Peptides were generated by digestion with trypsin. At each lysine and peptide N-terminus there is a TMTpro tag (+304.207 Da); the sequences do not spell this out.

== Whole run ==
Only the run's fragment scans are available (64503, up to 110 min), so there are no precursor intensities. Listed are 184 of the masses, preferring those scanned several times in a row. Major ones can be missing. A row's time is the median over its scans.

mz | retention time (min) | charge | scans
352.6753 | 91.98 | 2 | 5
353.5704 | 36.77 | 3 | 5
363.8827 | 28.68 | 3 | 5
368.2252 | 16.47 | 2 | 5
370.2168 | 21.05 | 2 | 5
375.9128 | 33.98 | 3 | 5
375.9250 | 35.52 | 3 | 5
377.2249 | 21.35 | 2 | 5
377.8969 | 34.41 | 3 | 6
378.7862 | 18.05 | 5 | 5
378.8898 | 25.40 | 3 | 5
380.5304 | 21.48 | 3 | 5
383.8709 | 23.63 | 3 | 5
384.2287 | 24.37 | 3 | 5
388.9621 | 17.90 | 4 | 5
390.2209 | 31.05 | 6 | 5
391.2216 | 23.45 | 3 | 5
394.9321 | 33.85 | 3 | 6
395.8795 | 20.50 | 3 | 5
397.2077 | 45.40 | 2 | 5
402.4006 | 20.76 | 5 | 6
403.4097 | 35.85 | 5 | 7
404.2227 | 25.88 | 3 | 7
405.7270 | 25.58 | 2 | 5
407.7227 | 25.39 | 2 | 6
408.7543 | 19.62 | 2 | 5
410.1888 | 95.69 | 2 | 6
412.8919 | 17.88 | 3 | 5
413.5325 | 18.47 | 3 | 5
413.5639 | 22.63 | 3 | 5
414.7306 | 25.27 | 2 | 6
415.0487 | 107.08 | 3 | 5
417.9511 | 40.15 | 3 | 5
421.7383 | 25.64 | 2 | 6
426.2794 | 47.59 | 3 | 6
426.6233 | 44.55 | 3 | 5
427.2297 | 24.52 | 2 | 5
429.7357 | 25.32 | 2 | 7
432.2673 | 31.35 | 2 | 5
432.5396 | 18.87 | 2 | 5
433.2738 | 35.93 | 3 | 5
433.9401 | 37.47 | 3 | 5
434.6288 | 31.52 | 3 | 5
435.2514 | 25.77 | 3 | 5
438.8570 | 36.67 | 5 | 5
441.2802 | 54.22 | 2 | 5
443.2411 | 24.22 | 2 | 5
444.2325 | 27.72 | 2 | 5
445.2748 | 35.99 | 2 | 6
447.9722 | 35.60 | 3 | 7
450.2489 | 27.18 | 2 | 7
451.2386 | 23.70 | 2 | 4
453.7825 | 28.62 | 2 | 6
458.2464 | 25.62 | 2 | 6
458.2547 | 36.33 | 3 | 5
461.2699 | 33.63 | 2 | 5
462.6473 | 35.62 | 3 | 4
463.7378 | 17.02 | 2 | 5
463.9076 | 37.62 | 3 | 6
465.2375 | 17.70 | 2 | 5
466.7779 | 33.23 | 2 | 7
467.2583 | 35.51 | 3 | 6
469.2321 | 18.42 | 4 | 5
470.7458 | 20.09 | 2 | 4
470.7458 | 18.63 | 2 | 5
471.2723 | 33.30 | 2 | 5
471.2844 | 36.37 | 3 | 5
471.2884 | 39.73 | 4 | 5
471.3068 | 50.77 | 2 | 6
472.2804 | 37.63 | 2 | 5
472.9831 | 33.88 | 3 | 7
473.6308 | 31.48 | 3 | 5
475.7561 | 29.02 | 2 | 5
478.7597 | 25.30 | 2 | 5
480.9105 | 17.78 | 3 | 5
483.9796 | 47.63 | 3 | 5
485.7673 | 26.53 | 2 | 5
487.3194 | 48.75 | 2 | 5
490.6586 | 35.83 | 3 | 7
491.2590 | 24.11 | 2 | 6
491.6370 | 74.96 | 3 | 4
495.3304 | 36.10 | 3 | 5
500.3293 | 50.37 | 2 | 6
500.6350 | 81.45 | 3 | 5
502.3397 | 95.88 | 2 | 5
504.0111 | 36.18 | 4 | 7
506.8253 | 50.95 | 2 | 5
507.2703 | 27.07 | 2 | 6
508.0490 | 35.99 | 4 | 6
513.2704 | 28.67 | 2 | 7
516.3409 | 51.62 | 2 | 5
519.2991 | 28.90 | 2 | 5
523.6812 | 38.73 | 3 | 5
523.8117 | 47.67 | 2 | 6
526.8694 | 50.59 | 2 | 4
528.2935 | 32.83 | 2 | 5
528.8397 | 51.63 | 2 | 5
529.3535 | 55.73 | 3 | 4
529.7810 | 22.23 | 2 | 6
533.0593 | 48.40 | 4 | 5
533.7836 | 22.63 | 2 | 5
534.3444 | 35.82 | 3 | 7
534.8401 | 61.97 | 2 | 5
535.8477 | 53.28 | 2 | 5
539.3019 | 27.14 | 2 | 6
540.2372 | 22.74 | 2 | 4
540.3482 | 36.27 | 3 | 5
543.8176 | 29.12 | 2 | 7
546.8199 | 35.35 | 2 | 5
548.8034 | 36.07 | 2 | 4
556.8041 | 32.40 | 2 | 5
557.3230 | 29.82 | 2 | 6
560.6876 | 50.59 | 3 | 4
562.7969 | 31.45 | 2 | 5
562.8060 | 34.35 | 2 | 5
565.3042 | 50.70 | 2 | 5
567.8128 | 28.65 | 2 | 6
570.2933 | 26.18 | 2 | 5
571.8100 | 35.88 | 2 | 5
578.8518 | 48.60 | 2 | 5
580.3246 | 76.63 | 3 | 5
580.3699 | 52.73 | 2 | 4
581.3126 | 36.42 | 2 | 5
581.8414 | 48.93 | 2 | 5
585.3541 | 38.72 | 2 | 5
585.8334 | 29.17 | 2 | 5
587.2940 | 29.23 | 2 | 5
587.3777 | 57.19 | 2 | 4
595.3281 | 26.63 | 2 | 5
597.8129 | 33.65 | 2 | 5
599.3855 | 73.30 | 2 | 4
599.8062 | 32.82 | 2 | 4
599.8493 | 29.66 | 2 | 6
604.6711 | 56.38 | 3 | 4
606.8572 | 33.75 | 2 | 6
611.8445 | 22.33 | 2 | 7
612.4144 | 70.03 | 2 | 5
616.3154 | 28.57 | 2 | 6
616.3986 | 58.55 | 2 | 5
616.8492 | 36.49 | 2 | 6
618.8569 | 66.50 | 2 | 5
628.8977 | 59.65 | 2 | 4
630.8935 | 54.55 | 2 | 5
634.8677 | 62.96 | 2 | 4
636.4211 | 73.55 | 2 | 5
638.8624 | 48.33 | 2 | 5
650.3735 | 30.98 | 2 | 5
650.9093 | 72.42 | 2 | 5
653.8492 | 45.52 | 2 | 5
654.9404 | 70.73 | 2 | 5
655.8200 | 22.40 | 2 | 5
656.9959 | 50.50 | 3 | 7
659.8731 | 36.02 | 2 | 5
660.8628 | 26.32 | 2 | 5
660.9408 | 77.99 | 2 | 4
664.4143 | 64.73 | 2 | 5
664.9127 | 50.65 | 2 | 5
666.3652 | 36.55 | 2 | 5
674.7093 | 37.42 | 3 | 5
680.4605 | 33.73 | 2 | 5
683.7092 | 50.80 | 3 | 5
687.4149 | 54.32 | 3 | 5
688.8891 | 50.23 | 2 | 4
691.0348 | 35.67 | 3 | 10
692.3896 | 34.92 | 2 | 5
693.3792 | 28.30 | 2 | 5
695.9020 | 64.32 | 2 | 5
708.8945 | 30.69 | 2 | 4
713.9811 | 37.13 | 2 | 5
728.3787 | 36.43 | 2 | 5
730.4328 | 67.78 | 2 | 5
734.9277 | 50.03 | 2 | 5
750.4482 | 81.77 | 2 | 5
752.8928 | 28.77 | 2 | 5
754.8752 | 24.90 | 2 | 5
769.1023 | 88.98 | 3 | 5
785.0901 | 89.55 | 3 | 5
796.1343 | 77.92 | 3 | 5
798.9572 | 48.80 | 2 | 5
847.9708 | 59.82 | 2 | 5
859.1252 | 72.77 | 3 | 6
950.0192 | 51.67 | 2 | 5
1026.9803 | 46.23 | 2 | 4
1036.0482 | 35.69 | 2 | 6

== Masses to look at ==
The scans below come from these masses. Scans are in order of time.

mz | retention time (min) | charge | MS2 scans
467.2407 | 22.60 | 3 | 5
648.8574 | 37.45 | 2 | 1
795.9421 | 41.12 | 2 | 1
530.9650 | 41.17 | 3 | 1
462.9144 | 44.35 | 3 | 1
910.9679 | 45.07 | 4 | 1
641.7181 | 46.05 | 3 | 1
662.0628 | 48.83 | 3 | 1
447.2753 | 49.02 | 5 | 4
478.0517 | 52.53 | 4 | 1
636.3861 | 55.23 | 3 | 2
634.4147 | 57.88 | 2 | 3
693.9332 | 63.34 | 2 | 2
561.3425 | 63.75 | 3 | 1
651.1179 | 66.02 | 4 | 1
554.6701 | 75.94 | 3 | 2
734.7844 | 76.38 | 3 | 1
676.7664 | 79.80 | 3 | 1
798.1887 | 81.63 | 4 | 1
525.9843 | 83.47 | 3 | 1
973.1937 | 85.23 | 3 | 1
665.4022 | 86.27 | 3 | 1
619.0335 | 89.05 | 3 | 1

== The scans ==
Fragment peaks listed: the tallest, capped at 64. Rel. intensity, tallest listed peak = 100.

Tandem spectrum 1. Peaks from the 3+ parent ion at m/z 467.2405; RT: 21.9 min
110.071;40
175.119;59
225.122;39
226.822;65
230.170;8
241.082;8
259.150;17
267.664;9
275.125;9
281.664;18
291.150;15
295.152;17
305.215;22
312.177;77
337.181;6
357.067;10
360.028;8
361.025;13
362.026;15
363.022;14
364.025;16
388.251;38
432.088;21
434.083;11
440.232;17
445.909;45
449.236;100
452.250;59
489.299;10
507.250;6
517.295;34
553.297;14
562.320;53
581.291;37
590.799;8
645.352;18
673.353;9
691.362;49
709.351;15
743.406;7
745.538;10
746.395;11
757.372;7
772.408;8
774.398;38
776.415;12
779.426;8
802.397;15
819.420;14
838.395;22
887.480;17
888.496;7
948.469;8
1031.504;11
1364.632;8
Fragment assignments: y3 at 449.24 | y2 at 312.18 | y1 at 175.12 | b1 at 452.25 | y4 at 562.32 | y5 at 691.36 | prec-CH4SO³⁺ at 445.91 | imm H at 110.07 | y3²⁺ at 225.12 | b4-CH4SO at 774.40 | b2 at 581.29 | b2-CH4SO at 517.30 | whole tag at 305.22 | b4 at 838.40 | y4²⁺ at 281.66 | b3-CH4SO at 645.35 | y2-NH3 at 295.15 | b5-CH4SO at 887.48 | b3 at 709.35 | y6-NH3 at 802.40 | y6 at 819.42 | a2 at 553.30 | internal HH at 275.13 | y5-H2O at 673.35 | y7 at 948.47 | y5-H2O²⁺ at 337.18
ID: M(ox)EQELHHR
Confidence: very strong, 99%

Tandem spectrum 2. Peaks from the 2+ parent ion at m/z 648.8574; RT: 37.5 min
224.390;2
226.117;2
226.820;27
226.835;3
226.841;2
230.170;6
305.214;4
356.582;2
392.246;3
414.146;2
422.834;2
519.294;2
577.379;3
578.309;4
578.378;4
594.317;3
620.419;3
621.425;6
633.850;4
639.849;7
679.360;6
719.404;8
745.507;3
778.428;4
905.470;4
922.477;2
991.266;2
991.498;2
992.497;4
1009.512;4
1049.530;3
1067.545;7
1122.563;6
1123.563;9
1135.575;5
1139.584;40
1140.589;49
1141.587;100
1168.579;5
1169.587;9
Fragment assignments: y7 at 719.40 | prec-H2O²⁺ at 639.85 | b4 at 679.36 | b5 at 778.43 | y9 at 905.47 | b3 at 578.31 | whole tag at 305.21 | b8 at 1009.51 | b1 at 392.25 | b8-H2O at 991.50 | b7 at 922.48 | y5 at 519.29
ID: SGETVSGSLR
Confidence: strong, 90%

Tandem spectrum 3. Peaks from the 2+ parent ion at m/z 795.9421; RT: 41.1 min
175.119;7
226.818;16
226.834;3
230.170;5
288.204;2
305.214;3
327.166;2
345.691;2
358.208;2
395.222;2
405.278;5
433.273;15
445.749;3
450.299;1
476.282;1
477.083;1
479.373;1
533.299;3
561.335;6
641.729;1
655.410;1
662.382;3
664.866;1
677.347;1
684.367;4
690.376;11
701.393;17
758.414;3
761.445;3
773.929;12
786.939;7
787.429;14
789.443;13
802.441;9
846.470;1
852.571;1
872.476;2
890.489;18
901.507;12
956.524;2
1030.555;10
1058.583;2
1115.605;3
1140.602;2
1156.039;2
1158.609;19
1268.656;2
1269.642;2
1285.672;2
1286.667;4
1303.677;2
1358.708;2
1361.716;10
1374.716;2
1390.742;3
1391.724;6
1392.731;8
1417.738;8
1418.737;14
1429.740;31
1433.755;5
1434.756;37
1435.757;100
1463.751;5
Fragment assignments: y11 at 1158.61 | b5 at 890.49 | y7 at 701.39 | b1 at 433.27 | prec-NH3²⁺ at 787.43 | b4 at 789.44 | y9 at 901.51 | b3 at 690.38 | y10 at 1030.56 | y8 at 802.44 | y1 at 175.12 | prec-H2O²⁺ at 786.94 | b2 at 561.34 | a1 at 405.28 | y7-NH3 at 684.37 | b10-NH3 at 1286.67 | a3 at 662.38 | whole tag at 305.21 | a4 at 761.45 | y5 at 533.30 | b8 at 1115.61 | b7 at 1058.58 | y11-H2O at 1140.60 | b10 at 1303.68 | b10-H2O at 1285.67 | y2 at 288.20 | y3-NH3 at 358.21 | b5-H2O at 872.48 | internal TPAG at 327.17 | y4 at 476.28
ID: QQEVTPAGTSIR
Confidence: very strong, 99%

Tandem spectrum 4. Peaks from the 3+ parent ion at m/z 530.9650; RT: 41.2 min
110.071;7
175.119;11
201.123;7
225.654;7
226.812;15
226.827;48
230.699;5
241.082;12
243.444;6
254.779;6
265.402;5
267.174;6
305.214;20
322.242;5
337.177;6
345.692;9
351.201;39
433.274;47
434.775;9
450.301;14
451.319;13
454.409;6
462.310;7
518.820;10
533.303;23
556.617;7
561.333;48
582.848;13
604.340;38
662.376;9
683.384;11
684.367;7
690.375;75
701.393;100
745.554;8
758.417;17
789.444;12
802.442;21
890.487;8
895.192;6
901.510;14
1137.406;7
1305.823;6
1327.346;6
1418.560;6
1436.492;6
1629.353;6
The same neutral mass as scan 3, in a different charge state and at about the same time. The peaks in common include that scan's b3, b4, b5, y1, y5, y7, y8 and y9.
Fragment assignments: y7 at 701.39 | b3 at 690.38 | b2 at 561.33 | b1 at 433.27 | y7²⁺ at 351.20 | y6 at 604.34 | y5 at 533.30 | y8 at 802.44 | whole tag at 305.21 | y9 at 901.51 | b4 at 789.44 | y1 at 175.12 | y7-H2O at 683.38 | a3 at 662.38 | b5 at 890.49 | y7-NH3 at 684.37 | internal VT at 201.12
ID: QQEVTPAGTSIR
Confidence: very strong, 99%

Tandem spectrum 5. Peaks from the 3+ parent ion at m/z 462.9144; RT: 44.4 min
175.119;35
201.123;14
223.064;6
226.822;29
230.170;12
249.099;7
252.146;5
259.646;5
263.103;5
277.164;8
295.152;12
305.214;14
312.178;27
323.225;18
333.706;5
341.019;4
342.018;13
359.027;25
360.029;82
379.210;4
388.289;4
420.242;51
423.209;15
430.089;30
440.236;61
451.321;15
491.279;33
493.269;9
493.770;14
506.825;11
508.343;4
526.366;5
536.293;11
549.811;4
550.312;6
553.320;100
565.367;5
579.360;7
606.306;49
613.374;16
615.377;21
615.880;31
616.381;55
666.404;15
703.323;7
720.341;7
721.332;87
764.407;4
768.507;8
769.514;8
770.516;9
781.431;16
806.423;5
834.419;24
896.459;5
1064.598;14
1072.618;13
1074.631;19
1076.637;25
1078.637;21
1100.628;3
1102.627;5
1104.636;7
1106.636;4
Fragment assignments: y4 at 553.32 | b4 at 721.33 | y3 at 440.24 | b1 at 420.24 | b3 at 606.31 | y1 at 175.12 | b2 at 491.28 | y2 at 312.18 | b5 at 834.42 | y6 at 781.43 | y5 at 666.40 | y3-NH3 at 423.21 | whole tag at 305.21 | y2-NH3 at 295.15 | y4-NH3 at 536.29 | y4²⁺ at 277.16 | b4-H2O at 703.32 | a5 at 806.42 | y5²⁺ at 333.71 | y7 at 896.46 | internal LQH at 379.21 | y6-NH3 at 764.41
ID: DADN(deam)LLQHR
Confidence: very strong, 99%

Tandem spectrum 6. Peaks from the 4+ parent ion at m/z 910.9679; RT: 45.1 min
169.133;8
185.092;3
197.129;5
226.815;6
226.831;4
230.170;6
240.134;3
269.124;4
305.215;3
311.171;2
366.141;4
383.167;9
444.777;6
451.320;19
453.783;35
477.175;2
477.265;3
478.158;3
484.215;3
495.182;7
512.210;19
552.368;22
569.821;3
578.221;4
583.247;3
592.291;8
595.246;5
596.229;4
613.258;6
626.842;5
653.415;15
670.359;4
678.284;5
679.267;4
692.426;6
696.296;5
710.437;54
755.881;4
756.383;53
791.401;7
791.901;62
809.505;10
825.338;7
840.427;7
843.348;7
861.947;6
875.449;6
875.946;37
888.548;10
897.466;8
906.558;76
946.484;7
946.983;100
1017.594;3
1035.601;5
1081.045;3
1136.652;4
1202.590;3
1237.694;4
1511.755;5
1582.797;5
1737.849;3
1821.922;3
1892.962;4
Fragment assignments: b14²⁺ at 946.98 | y6 at 906.56 | b10²⁺ at 791.90 | y4 at 710.44 | b9²⁺ at 756.38 | b12²⁺ at 875.95 | y6²⁺ at 453.78 | y2 at 552.37 | y1 at 451.32 | internal PGNNE at 512.21 | y3 at 653.42 | y6-H2O at 888.55 | y5 at 809.51 | internal PGNN at 383.17 | internal PV-CO at 169.13 | b3 at 592.29 | b11²⁺ at 840.43 | y4-H2O at 692.43 | internal PGNNET at 613.26 | y6-H2O²⁺ at 444.78 | b10 at 1582.80 | b9 at 1511.76 | y7 at 1035.60 | b6²⁺ at 626.84 | internal PV at 197.13 | b7²⁺ at 670.36 | y8 at 1136.65 | y9 at 1237.69 | internal PGN at 269.12 | b14 at 1892.96 | b2 at 477.27 | b5²⁺ at 569.82 | internal APA at 240.13 | whole tag at 305.22 | b17²⁺ at 1081.05 | y7-H2O at 1017.59 | b13 at 1821.92 | b19²⁺ at 1202.59 | internal APAA at 311.17
ID: GDDNKNSGDAPAAAPGNNETTEPVGTTK
Confidence: very strong, 99%

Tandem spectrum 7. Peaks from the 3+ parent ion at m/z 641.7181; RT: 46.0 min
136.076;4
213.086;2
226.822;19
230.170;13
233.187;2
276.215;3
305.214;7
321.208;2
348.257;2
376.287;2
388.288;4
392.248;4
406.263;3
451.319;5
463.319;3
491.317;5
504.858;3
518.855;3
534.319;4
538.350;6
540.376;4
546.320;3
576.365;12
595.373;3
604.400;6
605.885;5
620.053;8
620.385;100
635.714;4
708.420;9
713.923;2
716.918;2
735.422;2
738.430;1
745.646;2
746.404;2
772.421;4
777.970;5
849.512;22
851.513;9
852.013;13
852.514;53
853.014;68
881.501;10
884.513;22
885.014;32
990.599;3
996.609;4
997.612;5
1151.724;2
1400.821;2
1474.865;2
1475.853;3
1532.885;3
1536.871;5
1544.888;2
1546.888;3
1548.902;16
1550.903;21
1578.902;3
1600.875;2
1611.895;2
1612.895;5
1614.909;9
Fragment assignments: prec-CH4SO³⁺ at 620.39 | b5²⁺ at 576.37 | y7-NH3²⁺ at 708.42 | whole tag at 305.21 | y2 at 538.35 | b3 at 604.40 | b2 at 491.32 | y1 at 451.32 | b1 at 392.25 | prec-H2O³⁺ at 635.71 | y4 at 772.42 | a2 at 463.32 | b4²⁺ at 518.86 | b5 at 1151.72 | y7²⁺ at 716.92
ID: SVIKDSM(ox)SK
Confidence: strong, 90%

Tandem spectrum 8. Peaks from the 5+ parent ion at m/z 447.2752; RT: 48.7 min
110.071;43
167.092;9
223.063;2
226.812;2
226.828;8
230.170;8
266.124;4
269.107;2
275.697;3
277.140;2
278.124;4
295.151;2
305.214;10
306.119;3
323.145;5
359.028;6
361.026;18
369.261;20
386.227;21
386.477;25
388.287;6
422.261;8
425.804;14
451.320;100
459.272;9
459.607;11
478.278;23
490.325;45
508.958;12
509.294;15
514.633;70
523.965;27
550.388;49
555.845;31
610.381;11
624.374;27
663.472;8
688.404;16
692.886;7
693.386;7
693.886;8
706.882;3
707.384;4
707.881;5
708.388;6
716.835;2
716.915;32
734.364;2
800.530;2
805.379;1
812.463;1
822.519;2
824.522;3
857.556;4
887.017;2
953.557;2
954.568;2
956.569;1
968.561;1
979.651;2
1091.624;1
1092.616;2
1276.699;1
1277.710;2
Fragment assignments: y1 at 451.32 | y2 at 550.39 | b3²⁺ at 490.33 | imm H at 110.07 | b7²⁺ at 716.92 | b4²⁺ at 555.85 | b5²⁺ at 624.37 | b8³⁺ at 523.97 | b7³⁺ at 478.28 | b1²⁺ at 369.26 | b6²⁺ at 688.40 | b2²⁺ at 425.80 | b6³⁺ M+1 at 459.61 | whole tag at 305.21 | b6³⁺ at 459.27 | y3 at 663.47 | internal HQG at 323.15 | y5 at 857.56 | internal HQ at 266.12 | y2²⁺ at 275.70 | internal MH at 269.11 | b3 at 979.65 | y4 at 800.53
ID: KLEMHQGHLVK
Confidence: very strong, 99%

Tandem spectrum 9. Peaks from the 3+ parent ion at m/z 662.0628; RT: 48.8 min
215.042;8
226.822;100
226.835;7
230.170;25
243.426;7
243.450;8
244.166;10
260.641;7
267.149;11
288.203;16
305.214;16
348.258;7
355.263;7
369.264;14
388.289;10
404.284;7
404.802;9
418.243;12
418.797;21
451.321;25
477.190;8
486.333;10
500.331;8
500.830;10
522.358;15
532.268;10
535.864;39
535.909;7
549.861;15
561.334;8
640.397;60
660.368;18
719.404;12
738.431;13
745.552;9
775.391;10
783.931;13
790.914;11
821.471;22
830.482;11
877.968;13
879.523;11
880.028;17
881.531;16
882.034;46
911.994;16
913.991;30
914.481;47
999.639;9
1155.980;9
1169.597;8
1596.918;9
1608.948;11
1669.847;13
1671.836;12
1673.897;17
Fragment assignments: prec-CH4SO³⁺ at 640.40 | y1 at 451.32 | y5-CH4SO at 821.47 | b2²⁺ at 418.80 | whole tag at 305.21 | y2 at 522.36 | b4²⁺ at 549.86 | b1²⁺ at 369.26 | y4 at 738.43 | b3²⁺ M+1 at 500.83 | b3 at 999.64 | b3²⁺ at 500.33
ID: KVYVM(ox)SEAK picked at isotope +1
Confidence: strong, 85%

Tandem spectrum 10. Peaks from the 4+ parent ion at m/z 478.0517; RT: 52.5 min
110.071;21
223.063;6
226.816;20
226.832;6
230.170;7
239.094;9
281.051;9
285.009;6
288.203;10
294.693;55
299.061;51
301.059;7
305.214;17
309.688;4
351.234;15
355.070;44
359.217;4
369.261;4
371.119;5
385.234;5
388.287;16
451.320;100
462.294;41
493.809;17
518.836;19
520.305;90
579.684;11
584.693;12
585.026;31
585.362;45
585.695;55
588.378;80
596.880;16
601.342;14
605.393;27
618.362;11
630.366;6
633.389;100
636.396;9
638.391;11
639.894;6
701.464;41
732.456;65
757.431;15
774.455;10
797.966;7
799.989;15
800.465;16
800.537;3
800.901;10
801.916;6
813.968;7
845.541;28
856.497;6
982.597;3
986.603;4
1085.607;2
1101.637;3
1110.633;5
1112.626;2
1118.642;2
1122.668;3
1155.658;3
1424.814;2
Fragment assignments: b3²⁺ at 462.29 | b4²⁺ at 518.84 | y9²⁺ at 493.81 | whole tag at 305.21 | b6²⁺ at 596.88 | y7-NH3 at 757.43 | y5-NH3 at 601.34 | y5 at 618.36 | y7 at 774.46 | y8-NH3 at 856.50 | b1²⁺ at 369.26 | y9 at 986.60 | y6²⁺ at 359.22 | y5²⁺ at 309.69 | y10 at 1101.64
ID: KADIVGVSSLRR
Confidence: very strong, 98%
Another precursor seems to contribute: TNIVLHK, charge 3, m/z 478.31; its peaks: y1 at 451.32 | b2 at 520.31 | y2 at 588.38 | b3 at 633.39 | y3 at 701.46 | b4 at 732.46 | b5 at 845.54 | b6 at 982.60

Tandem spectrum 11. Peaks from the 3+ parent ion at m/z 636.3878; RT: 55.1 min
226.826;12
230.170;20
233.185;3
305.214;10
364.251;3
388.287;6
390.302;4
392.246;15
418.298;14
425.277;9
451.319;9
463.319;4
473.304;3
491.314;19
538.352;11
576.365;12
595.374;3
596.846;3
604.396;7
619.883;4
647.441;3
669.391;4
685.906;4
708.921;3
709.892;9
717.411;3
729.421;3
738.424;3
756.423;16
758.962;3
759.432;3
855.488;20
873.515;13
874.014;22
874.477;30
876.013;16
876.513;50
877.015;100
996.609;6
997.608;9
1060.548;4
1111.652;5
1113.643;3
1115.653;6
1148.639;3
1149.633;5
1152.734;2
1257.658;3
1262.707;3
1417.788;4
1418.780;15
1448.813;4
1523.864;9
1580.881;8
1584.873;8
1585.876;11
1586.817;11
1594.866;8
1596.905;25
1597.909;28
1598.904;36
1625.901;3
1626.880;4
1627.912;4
Compared with scan 7, the neutral mass is about 15.99 Da lighter. Shared peaks include that scan's b1, b2, b3, b5²⁺, y1 and y2. Moved by the same mass, divided by the ion's charge: scan 7's y4 to 756.42, y7²⁺ to 708.92.
Fragment assignments: b2 at 491.31 | y4 at 756.42 | b1 at 392.25 | b5²⁺ at 576.37 | y2 at 538.35 | whole tag at 305.21 | y1 at 451.32 | b3 at 604.40 | y3 at 669.39 | b6²⁺ at 619.88 | a2 at 463.32 | b2-H2O at 473.30 | y7²⁺ at 708.92 | a1 at 364.25
ID: SVIKDSMSK
Confidence: very strong, 99%

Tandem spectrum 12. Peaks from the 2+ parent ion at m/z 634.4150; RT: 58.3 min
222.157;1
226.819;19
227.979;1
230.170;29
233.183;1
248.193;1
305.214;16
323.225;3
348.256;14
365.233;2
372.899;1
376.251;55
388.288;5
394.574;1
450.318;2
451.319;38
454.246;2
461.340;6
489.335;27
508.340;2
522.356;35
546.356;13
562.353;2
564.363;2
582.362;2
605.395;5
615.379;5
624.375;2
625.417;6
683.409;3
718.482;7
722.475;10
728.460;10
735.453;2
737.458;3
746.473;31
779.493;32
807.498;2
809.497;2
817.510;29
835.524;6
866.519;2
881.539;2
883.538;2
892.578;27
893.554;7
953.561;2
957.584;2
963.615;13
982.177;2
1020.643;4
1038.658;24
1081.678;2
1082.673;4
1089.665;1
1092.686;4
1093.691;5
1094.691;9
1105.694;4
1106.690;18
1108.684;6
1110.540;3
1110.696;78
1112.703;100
Fragment assignments: b1 at 376.25 | y1 at 451.32 | y2 at 522.36 | y5 at 779.49 | b5 at 746.47 | b6 at 817.51 | y6 at 892.58 | b2 at 489.34 | whole tag at 305.21 | a1 at 348.26 | b3 at 546.36 | y4 at 722.48 | b5-H2O at 728.46 | a5 at 718.48 | a2 at 461.34 | b4-H2O at 615.38
ID: ALGSIAK
Confidence: weak, 55%

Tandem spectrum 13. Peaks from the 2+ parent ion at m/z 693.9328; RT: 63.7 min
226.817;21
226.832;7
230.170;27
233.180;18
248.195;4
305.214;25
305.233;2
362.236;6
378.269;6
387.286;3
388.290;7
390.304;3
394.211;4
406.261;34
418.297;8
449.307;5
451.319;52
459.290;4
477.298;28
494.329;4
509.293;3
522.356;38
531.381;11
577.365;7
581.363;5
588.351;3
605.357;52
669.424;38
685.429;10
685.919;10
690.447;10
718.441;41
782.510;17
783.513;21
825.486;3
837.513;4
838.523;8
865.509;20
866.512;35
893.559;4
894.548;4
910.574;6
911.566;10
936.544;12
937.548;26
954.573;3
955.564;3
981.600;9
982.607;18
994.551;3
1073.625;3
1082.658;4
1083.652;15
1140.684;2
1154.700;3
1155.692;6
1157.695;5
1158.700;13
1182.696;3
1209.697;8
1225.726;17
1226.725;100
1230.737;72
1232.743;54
Fragment assignments: y1 at 451.32 | b3 at 605.36 | b4 at 718.44 | y3 at 669.42 | y2 at 522.36 | b1 at 406.26 | b2 at 477.30 | whole tag at 305.21 | b5 at 865.51 | y4 at 782.51 | b6 at 936.54 | a4 at 690.45 | y6 at 981.60 | a3 at 577.37 | y5 at 910.57 | a1 at 378.27 | a2 at 449.31 | a5 at 837.51 | b2-H2O at 459.29
ID: TAQLFAK
Confidence: very strong, 99%

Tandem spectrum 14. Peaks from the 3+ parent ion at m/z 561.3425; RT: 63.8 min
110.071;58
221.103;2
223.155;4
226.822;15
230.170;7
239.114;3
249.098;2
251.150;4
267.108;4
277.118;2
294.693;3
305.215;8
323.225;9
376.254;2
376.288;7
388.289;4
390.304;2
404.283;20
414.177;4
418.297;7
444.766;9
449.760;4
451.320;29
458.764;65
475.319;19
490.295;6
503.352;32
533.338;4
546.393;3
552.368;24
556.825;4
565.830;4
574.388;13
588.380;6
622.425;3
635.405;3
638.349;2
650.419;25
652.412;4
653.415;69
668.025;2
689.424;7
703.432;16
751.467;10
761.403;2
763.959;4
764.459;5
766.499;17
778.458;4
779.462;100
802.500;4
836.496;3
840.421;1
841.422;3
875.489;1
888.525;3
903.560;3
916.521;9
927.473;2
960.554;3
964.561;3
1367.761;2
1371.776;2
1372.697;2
Fragment assignments: b4 at 779.46 | y3 at 653.42 | b5²⁺ at 458.76 | imm H at 110.07 | b2 at 503.35 | y1 at 451.32 | b3 at 650.42 | y2 at 552.37 | b1 at 404.28 | y4 at 766.50 | a4 at 751.47 | b5 at 916.52 | whole tag at 305.22 | a1 at 376.29 | internal EH at 267.11 | internal HI-CO at 223.16 | b7-H2O²⁺ at 556.83 | internal FEH at 414.18 | internal HI at 251.15 | b7²⁺ at 565.83 | b5-H2O²⁺ at 449.76 | y5 at 903.56 | internal EH-CO at 239.11 | a5 at 888.53 | a3 at 622.43 | y3-H2O at 635.41 | internal EH-H2O at 249.10 | internal FE at 277.12
ID: VVFEHITTK
Confidence: very strong, 99%

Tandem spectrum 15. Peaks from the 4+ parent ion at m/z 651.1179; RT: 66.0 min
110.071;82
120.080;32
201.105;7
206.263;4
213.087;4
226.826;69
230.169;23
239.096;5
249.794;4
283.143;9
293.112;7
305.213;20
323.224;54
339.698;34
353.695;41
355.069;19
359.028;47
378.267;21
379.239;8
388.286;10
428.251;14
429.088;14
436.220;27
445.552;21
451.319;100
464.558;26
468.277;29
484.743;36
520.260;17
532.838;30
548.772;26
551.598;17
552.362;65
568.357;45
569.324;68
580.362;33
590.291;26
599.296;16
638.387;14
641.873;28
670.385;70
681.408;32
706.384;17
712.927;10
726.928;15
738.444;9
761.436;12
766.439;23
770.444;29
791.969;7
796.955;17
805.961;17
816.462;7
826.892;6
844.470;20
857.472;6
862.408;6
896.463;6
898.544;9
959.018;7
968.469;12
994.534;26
Fragment assignments: y1 at 451.32 | b8²⁺ at 670.39 | y2 at 552.36 | b6²⁺ at 568.36 | imm F at 120.08 | y3 at 681.41 | b5²⁺ at 532.84 | b10²⁺ at 770.44 | b7²⁺ at 641.87 | whole tag at 305.21 | y4 at 844.47 | b11-H2O²⁺ at 796.96 | b11²⁺ at 805.96 | b9²⁺ at 726.93 | b10-H2O²⁺ at 761.44
ID: VKGGNAM(ox)GLSAFYETK
Confidence: very strong, 99%

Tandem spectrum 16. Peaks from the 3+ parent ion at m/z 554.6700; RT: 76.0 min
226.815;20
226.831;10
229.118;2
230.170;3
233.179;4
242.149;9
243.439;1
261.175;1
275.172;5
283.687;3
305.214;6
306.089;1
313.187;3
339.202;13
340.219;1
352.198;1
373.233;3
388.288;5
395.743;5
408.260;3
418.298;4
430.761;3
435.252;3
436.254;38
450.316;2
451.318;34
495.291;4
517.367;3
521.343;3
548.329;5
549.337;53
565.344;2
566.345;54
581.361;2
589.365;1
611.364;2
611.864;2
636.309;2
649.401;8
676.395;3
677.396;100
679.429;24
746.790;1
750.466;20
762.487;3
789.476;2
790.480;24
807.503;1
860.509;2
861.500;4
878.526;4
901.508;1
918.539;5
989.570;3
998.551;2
Fragment assignments: none made
ID: no confident match

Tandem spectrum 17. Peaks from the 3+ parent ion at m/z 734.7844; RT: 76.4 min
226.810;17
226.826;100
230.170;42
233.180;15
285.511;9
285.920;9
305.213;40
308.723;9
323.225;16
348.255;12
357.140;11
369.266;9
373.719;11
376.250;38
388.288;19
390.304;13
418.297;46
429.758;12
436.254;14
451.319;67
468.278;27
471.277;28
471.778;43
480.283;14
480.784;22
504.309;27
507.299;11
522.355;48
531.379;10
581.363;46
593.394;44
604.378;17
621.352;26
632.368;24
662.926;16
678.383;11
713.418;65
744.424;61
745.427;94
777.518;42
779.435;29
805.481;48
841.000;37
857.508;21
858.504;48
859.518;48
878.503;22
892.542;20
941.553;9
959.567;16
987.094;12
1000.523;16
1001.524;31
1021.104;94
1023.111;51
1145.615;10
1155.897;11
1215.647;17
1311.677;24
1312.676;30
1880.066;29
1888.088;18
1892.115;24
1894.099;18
Fragment assignments: y1 at 451.32 | b7²⁺ at 713.42 | b9²⁺ at 805.48 | y2 at 522.36 | y3 at 593.39 | y5 at 777.52 | whole tag at 305.21 | b1 at 376.25 | b10²⁺ at 841.00 | b4 at 779.44 | b2 at 504.31 | b3 at 632.37 | b5 at 878.50 | y6 at 892.54 | a3 at 604.38 | y7²⁺ at 662.93 | a1 at 348.26
ID: AQQFVKDALAAK
Confidence: very strong, 99%

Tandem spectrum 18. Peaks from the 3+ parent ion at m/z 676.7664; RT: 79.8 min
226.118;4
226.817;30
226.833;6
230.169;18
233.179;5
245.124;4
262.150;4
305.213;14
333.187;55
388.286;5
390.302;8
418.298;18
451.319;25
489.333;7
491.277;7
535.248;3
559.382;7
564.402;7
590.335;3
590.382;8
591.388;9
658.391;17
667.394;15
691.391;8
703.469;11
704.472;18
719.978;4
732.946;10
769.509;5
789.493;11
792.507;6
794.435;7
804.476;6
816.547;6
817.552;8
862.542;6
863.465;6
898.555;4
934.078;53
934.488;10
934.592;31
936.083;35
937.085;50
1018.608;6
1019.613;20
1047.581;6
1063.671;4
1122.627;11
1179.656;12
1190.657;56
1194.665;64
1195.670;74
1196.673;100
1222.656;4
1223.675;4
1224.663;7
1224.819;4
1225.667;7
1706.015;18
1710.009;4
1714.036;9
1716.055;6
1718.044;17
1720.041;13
Fragment assignments: y1 at 451.32 | b7-H2O²⁺ at 667.39 | whole tag at 305.21 | b9²⁺ at 789.49 | b8²⁺ at 732.95 | b4 at 691.39 | b2 at 491.28 | y2 at 564.40 | y4 at 792.51 | b5 at 804.48 | y8²⁺ at 769.51 | y5 at 1224.82 | y7²⁺ at 719.98
ID: GEVTIKDLLK
Confidence: strong, 90%
Another precursor seems to contribute: LATLLSDASR, charge 2, m/z 675.90; its peaks: y2 at 262.15 | y3 at 333.19 | b2 at 489.33 | y5 at 535.25 | b3 at 590.38 | b4 at 703.47 | b5 at 816.55 | b7 at 1018.61

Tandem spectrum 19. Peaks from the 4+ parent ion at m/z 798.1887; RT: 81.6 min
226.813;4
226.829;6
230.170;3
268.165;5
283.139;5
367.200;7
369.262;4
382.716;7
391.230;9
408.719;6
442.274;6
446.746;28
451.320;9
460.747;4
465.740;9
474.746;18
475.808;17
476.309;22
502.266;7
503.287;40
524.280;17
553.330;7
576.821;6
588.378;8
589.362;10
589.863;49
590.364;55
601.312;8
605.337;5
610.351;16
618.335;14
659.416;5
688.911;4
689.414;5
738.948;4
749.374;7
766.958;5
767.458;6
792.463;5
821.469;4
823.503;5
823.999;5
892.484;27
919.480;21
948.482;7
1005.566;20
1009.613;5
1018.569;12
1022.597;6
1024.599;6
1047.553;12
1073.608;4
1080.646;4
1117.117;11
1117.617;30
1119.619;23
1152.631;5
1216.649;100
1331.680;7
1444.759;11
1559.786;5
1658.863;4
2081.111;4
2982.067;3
Fragment assignments: b5²⁺ at 474.75 | b6²⁺ at 524.28 | b6 at 1047.55 | y1 at 451.32 | b5-H2O²⁺ at 465.74 | b8²⁺ at 601.31 | y2 at 588.38 | b5 at 948.48 | b3²⁺ at 367.20 | b4-H2O²⁺ at 408.72 | b1 at 442.27 | b2 at 605.34 | y7-CH4SO at 1009.61 | y3 at 659.42 | y7 at 1073.61 | y8-CH4SO at 1080.65 | y13²⁺ at 821.47
ID: HYQTNVPGIYAIGDVIAGPM(ox)LAHK
Confidence: strong, 90%
Another precursor seems to contribute: KVDIDPTVGLMPFQAR, charge 3, m/z 799.13; its peaks: y5 at 618.34 | y6 at 749.37 | y8 at 919.48 | y11 at 1216.65 | y12 at 1331.68 | y13 at 1444.76 | y14 at 1559.79 | y15 at 1658.86

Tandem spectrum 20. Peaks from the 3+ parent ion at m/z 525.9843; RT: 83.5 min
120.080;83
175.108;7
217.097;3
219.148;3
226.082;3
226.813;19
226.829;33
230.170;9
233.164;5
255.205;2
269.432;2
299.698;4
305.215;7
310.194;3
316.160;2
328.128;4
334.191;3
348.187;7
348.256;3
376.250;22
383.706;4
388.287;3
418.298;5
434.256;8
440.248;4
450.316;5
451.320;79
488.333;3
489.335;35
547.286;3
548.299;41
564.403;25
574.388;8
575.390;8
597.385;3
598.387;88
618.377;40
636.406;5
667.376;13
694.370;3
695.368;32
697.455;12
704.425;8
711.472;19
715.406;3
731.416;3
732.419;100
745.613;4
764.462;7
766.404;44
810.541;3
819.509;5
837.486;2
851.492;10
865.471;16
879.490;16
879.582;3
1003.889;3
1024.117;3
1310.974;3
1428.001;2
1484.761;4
Fragment assignments: imm F at 120.08 | y1 at 451.32 | b4 at 766.40 | b2 at 548.30 | b3 at 695.37 | y2 at 564.40 | y3 at 711.47 | b5 at 865.47 | a3 at 667.38 | b1 at 434.26 | whole tag at 305.22 | y4 at 810.54
ID: ENFAVFLK
Confidence: very strong, 99%

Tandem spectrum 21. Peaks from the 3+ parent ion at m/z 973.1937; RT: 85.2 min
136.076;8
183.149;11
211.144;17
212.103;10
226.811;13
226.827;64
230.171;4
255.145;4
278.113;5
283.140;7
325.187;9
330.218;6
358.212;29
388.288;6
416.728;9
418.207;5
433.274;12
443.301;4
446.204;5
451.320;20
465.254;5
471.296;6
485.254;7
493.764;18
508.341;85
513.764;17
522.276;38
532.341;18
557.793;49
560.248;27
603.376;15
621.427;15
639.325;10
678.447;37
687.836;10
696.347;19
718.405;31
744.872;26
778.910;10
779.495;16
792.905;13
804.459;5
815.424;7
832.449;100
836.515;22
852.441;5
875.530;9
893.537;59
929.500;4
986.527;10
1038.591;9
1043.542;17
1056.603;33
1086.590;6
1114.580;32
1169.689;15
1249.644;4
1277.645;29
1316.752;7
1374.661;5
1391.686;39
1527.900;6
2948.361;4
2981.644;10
Fragment assignments: b5 at 832.45 | y2 at 508.34 | y7 at 893.54 | b11 at 1391.69 | y4 at 678.45 | y8 at 1056.60 | b9 at 1114.58 | b4 at 718.41 | b10 at 1277.65 | internal PLF at 358.21 | internal PGGAYN at 560.25 | y6 at 836.52 | y1 at 451.32 | b2 at 532.34 | internal PL at 211.14 | b8 at 1043.54 | y5 at 779.50 | y3 at 621.43 | b3 at 603.38 | y9 at 1169.69 | b1 at 433.27 | internal PL-CO at 183.15 | b7 at 986.53 | internal NP at 212.10 | internal NPL at 325.19 | y8-H2O at 1038.59 | y7-H2O at 875.53 | imm Y at 136.08 | y10 at 1316.75 | internal PGGA at 283.14 | b5-NH3 at 815.42 | a9 at 1086.59 | internal PLFL at 471.30 | a5 at 804.46 | b11-NH3 at 1374.66 | internal AYNP at 446.20 | internal YN at 278.11 | a10 at 1249.64 | b6 at 929.50
ID: QVADNPGGAYNPLFLYGGTGLGK
Confidence: very strong, 99%

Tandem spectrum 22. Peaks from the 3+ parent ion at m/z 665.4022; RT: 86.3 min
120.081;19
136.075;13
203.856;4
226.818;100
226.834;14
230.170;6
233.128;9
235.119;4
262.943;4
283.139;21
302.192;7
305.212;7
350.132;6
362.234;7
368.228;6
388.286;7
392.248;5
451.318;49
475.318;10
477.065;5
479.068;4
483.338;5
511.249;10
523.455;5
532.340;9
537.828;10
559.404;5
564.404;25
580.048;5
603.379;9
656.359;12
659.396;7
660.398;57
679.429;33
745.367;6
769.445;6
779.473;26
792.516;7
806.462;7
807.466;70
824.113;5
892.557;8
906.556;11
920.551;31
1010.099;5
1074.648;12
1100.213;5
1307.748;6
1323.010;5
Fragment assignments: b6 at 807.47 | b5 at 660.40 | y1 at 451.32 | y3 at 679.43 | b7 at 920.55 | a6 at 779.47 | y2 at 564.40 | internal PAN at 283.14 | imm F at 120.08 | y7 at 1074.65 | y5 at 906.56 | b2 at 475.32 | y7²⁺ at 537.83 | internal PANLD at 511.25 | b3 at 532.34 | b4 at 603.38 | a7 at 892.56 | b1 at 362.23 | prec-H2O³⁺ at 659.40 | whole tag at 305.21 | y4 at 792.52
ID: GIGAGFIPANLDLK
Confidence: very strong, 99%

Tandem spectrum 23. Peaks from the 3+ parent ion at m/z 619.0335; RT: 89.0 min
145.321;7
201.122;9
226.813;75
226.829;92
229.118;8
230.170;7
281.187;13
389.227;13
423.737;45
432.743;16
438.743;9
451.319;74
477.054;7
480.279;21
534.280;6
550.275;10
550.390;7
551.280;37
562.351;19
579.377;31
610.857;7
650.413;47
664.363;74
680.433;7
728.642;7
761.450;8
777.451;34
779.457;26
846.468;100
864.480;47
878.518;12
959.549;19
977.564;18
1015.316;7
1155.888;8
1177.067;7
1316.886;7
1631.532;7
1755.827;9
Fragment assignments: b5-H2O at 846.47 | b3 at 664.36 | y1 at 451.32 | y3 at 650.41 | b5 at 864.48 | b2 at 551.28 | b4 at 777.45 | y2 at 579.38 | y4 at 779.46 | y2-NH3 at 562.35 | b6-H2O at 959.55 | b6 at 977.56 | y5 at 878.52 | internal LS at 201.12 | internal DL at 229.12 | y4-H2O at 761.45
ID: MDLLSLVEAQK
Confidence: very strong, 99%

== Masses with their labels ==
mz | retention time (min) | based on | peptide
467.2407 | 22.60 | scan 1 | M(ox)EQELHHR
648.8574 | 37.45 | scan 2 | SGETVSGSLR
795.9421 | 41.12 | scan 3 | QQEVTPAGTSIR
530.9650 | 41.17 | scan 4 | QQEVTPAGTSIR
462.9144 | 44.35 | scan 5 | DADN(deam)LLQHR
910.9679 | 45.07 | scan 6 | GDDNKNSGDAPAAAPGNNETTEPVGTTK
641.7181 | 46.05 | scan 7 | SVIKDSM(ox)SK
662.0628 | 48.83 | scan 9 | KVYVM(ox)SEAK picked at isotope +1
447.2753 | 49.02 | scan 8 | KLEMHQGHLVK
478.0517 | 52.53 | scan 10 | KADIVGVSSLRR
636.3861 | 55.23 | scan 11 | SVIKDSMSK
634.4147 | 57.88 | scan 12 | ALGSIAK (uncertain)
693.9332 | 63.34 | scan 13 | TAQLFAK
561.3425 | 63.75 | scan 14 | VVFEHITTK
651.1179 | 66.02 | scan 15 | VKGGNAM(ox)GLSAFYETK
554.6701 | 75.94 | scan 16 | unlabelled
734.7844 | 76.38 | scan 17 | AQQFVKDALAAK
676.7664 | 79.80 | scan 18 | GEVTIKDLLK
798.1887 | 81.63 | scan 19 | HYQTNVPGIYAIGDVIAGPM(ox)LAHK
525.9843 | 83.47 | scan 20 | ENFAVFLK
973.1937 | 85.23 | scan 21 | QVADNPGGAYNPLFLYGGTGLGK
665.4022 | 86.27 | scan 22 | GIGAGFIPANLDLK
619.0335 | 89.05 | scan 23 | MDLLSLVEAQK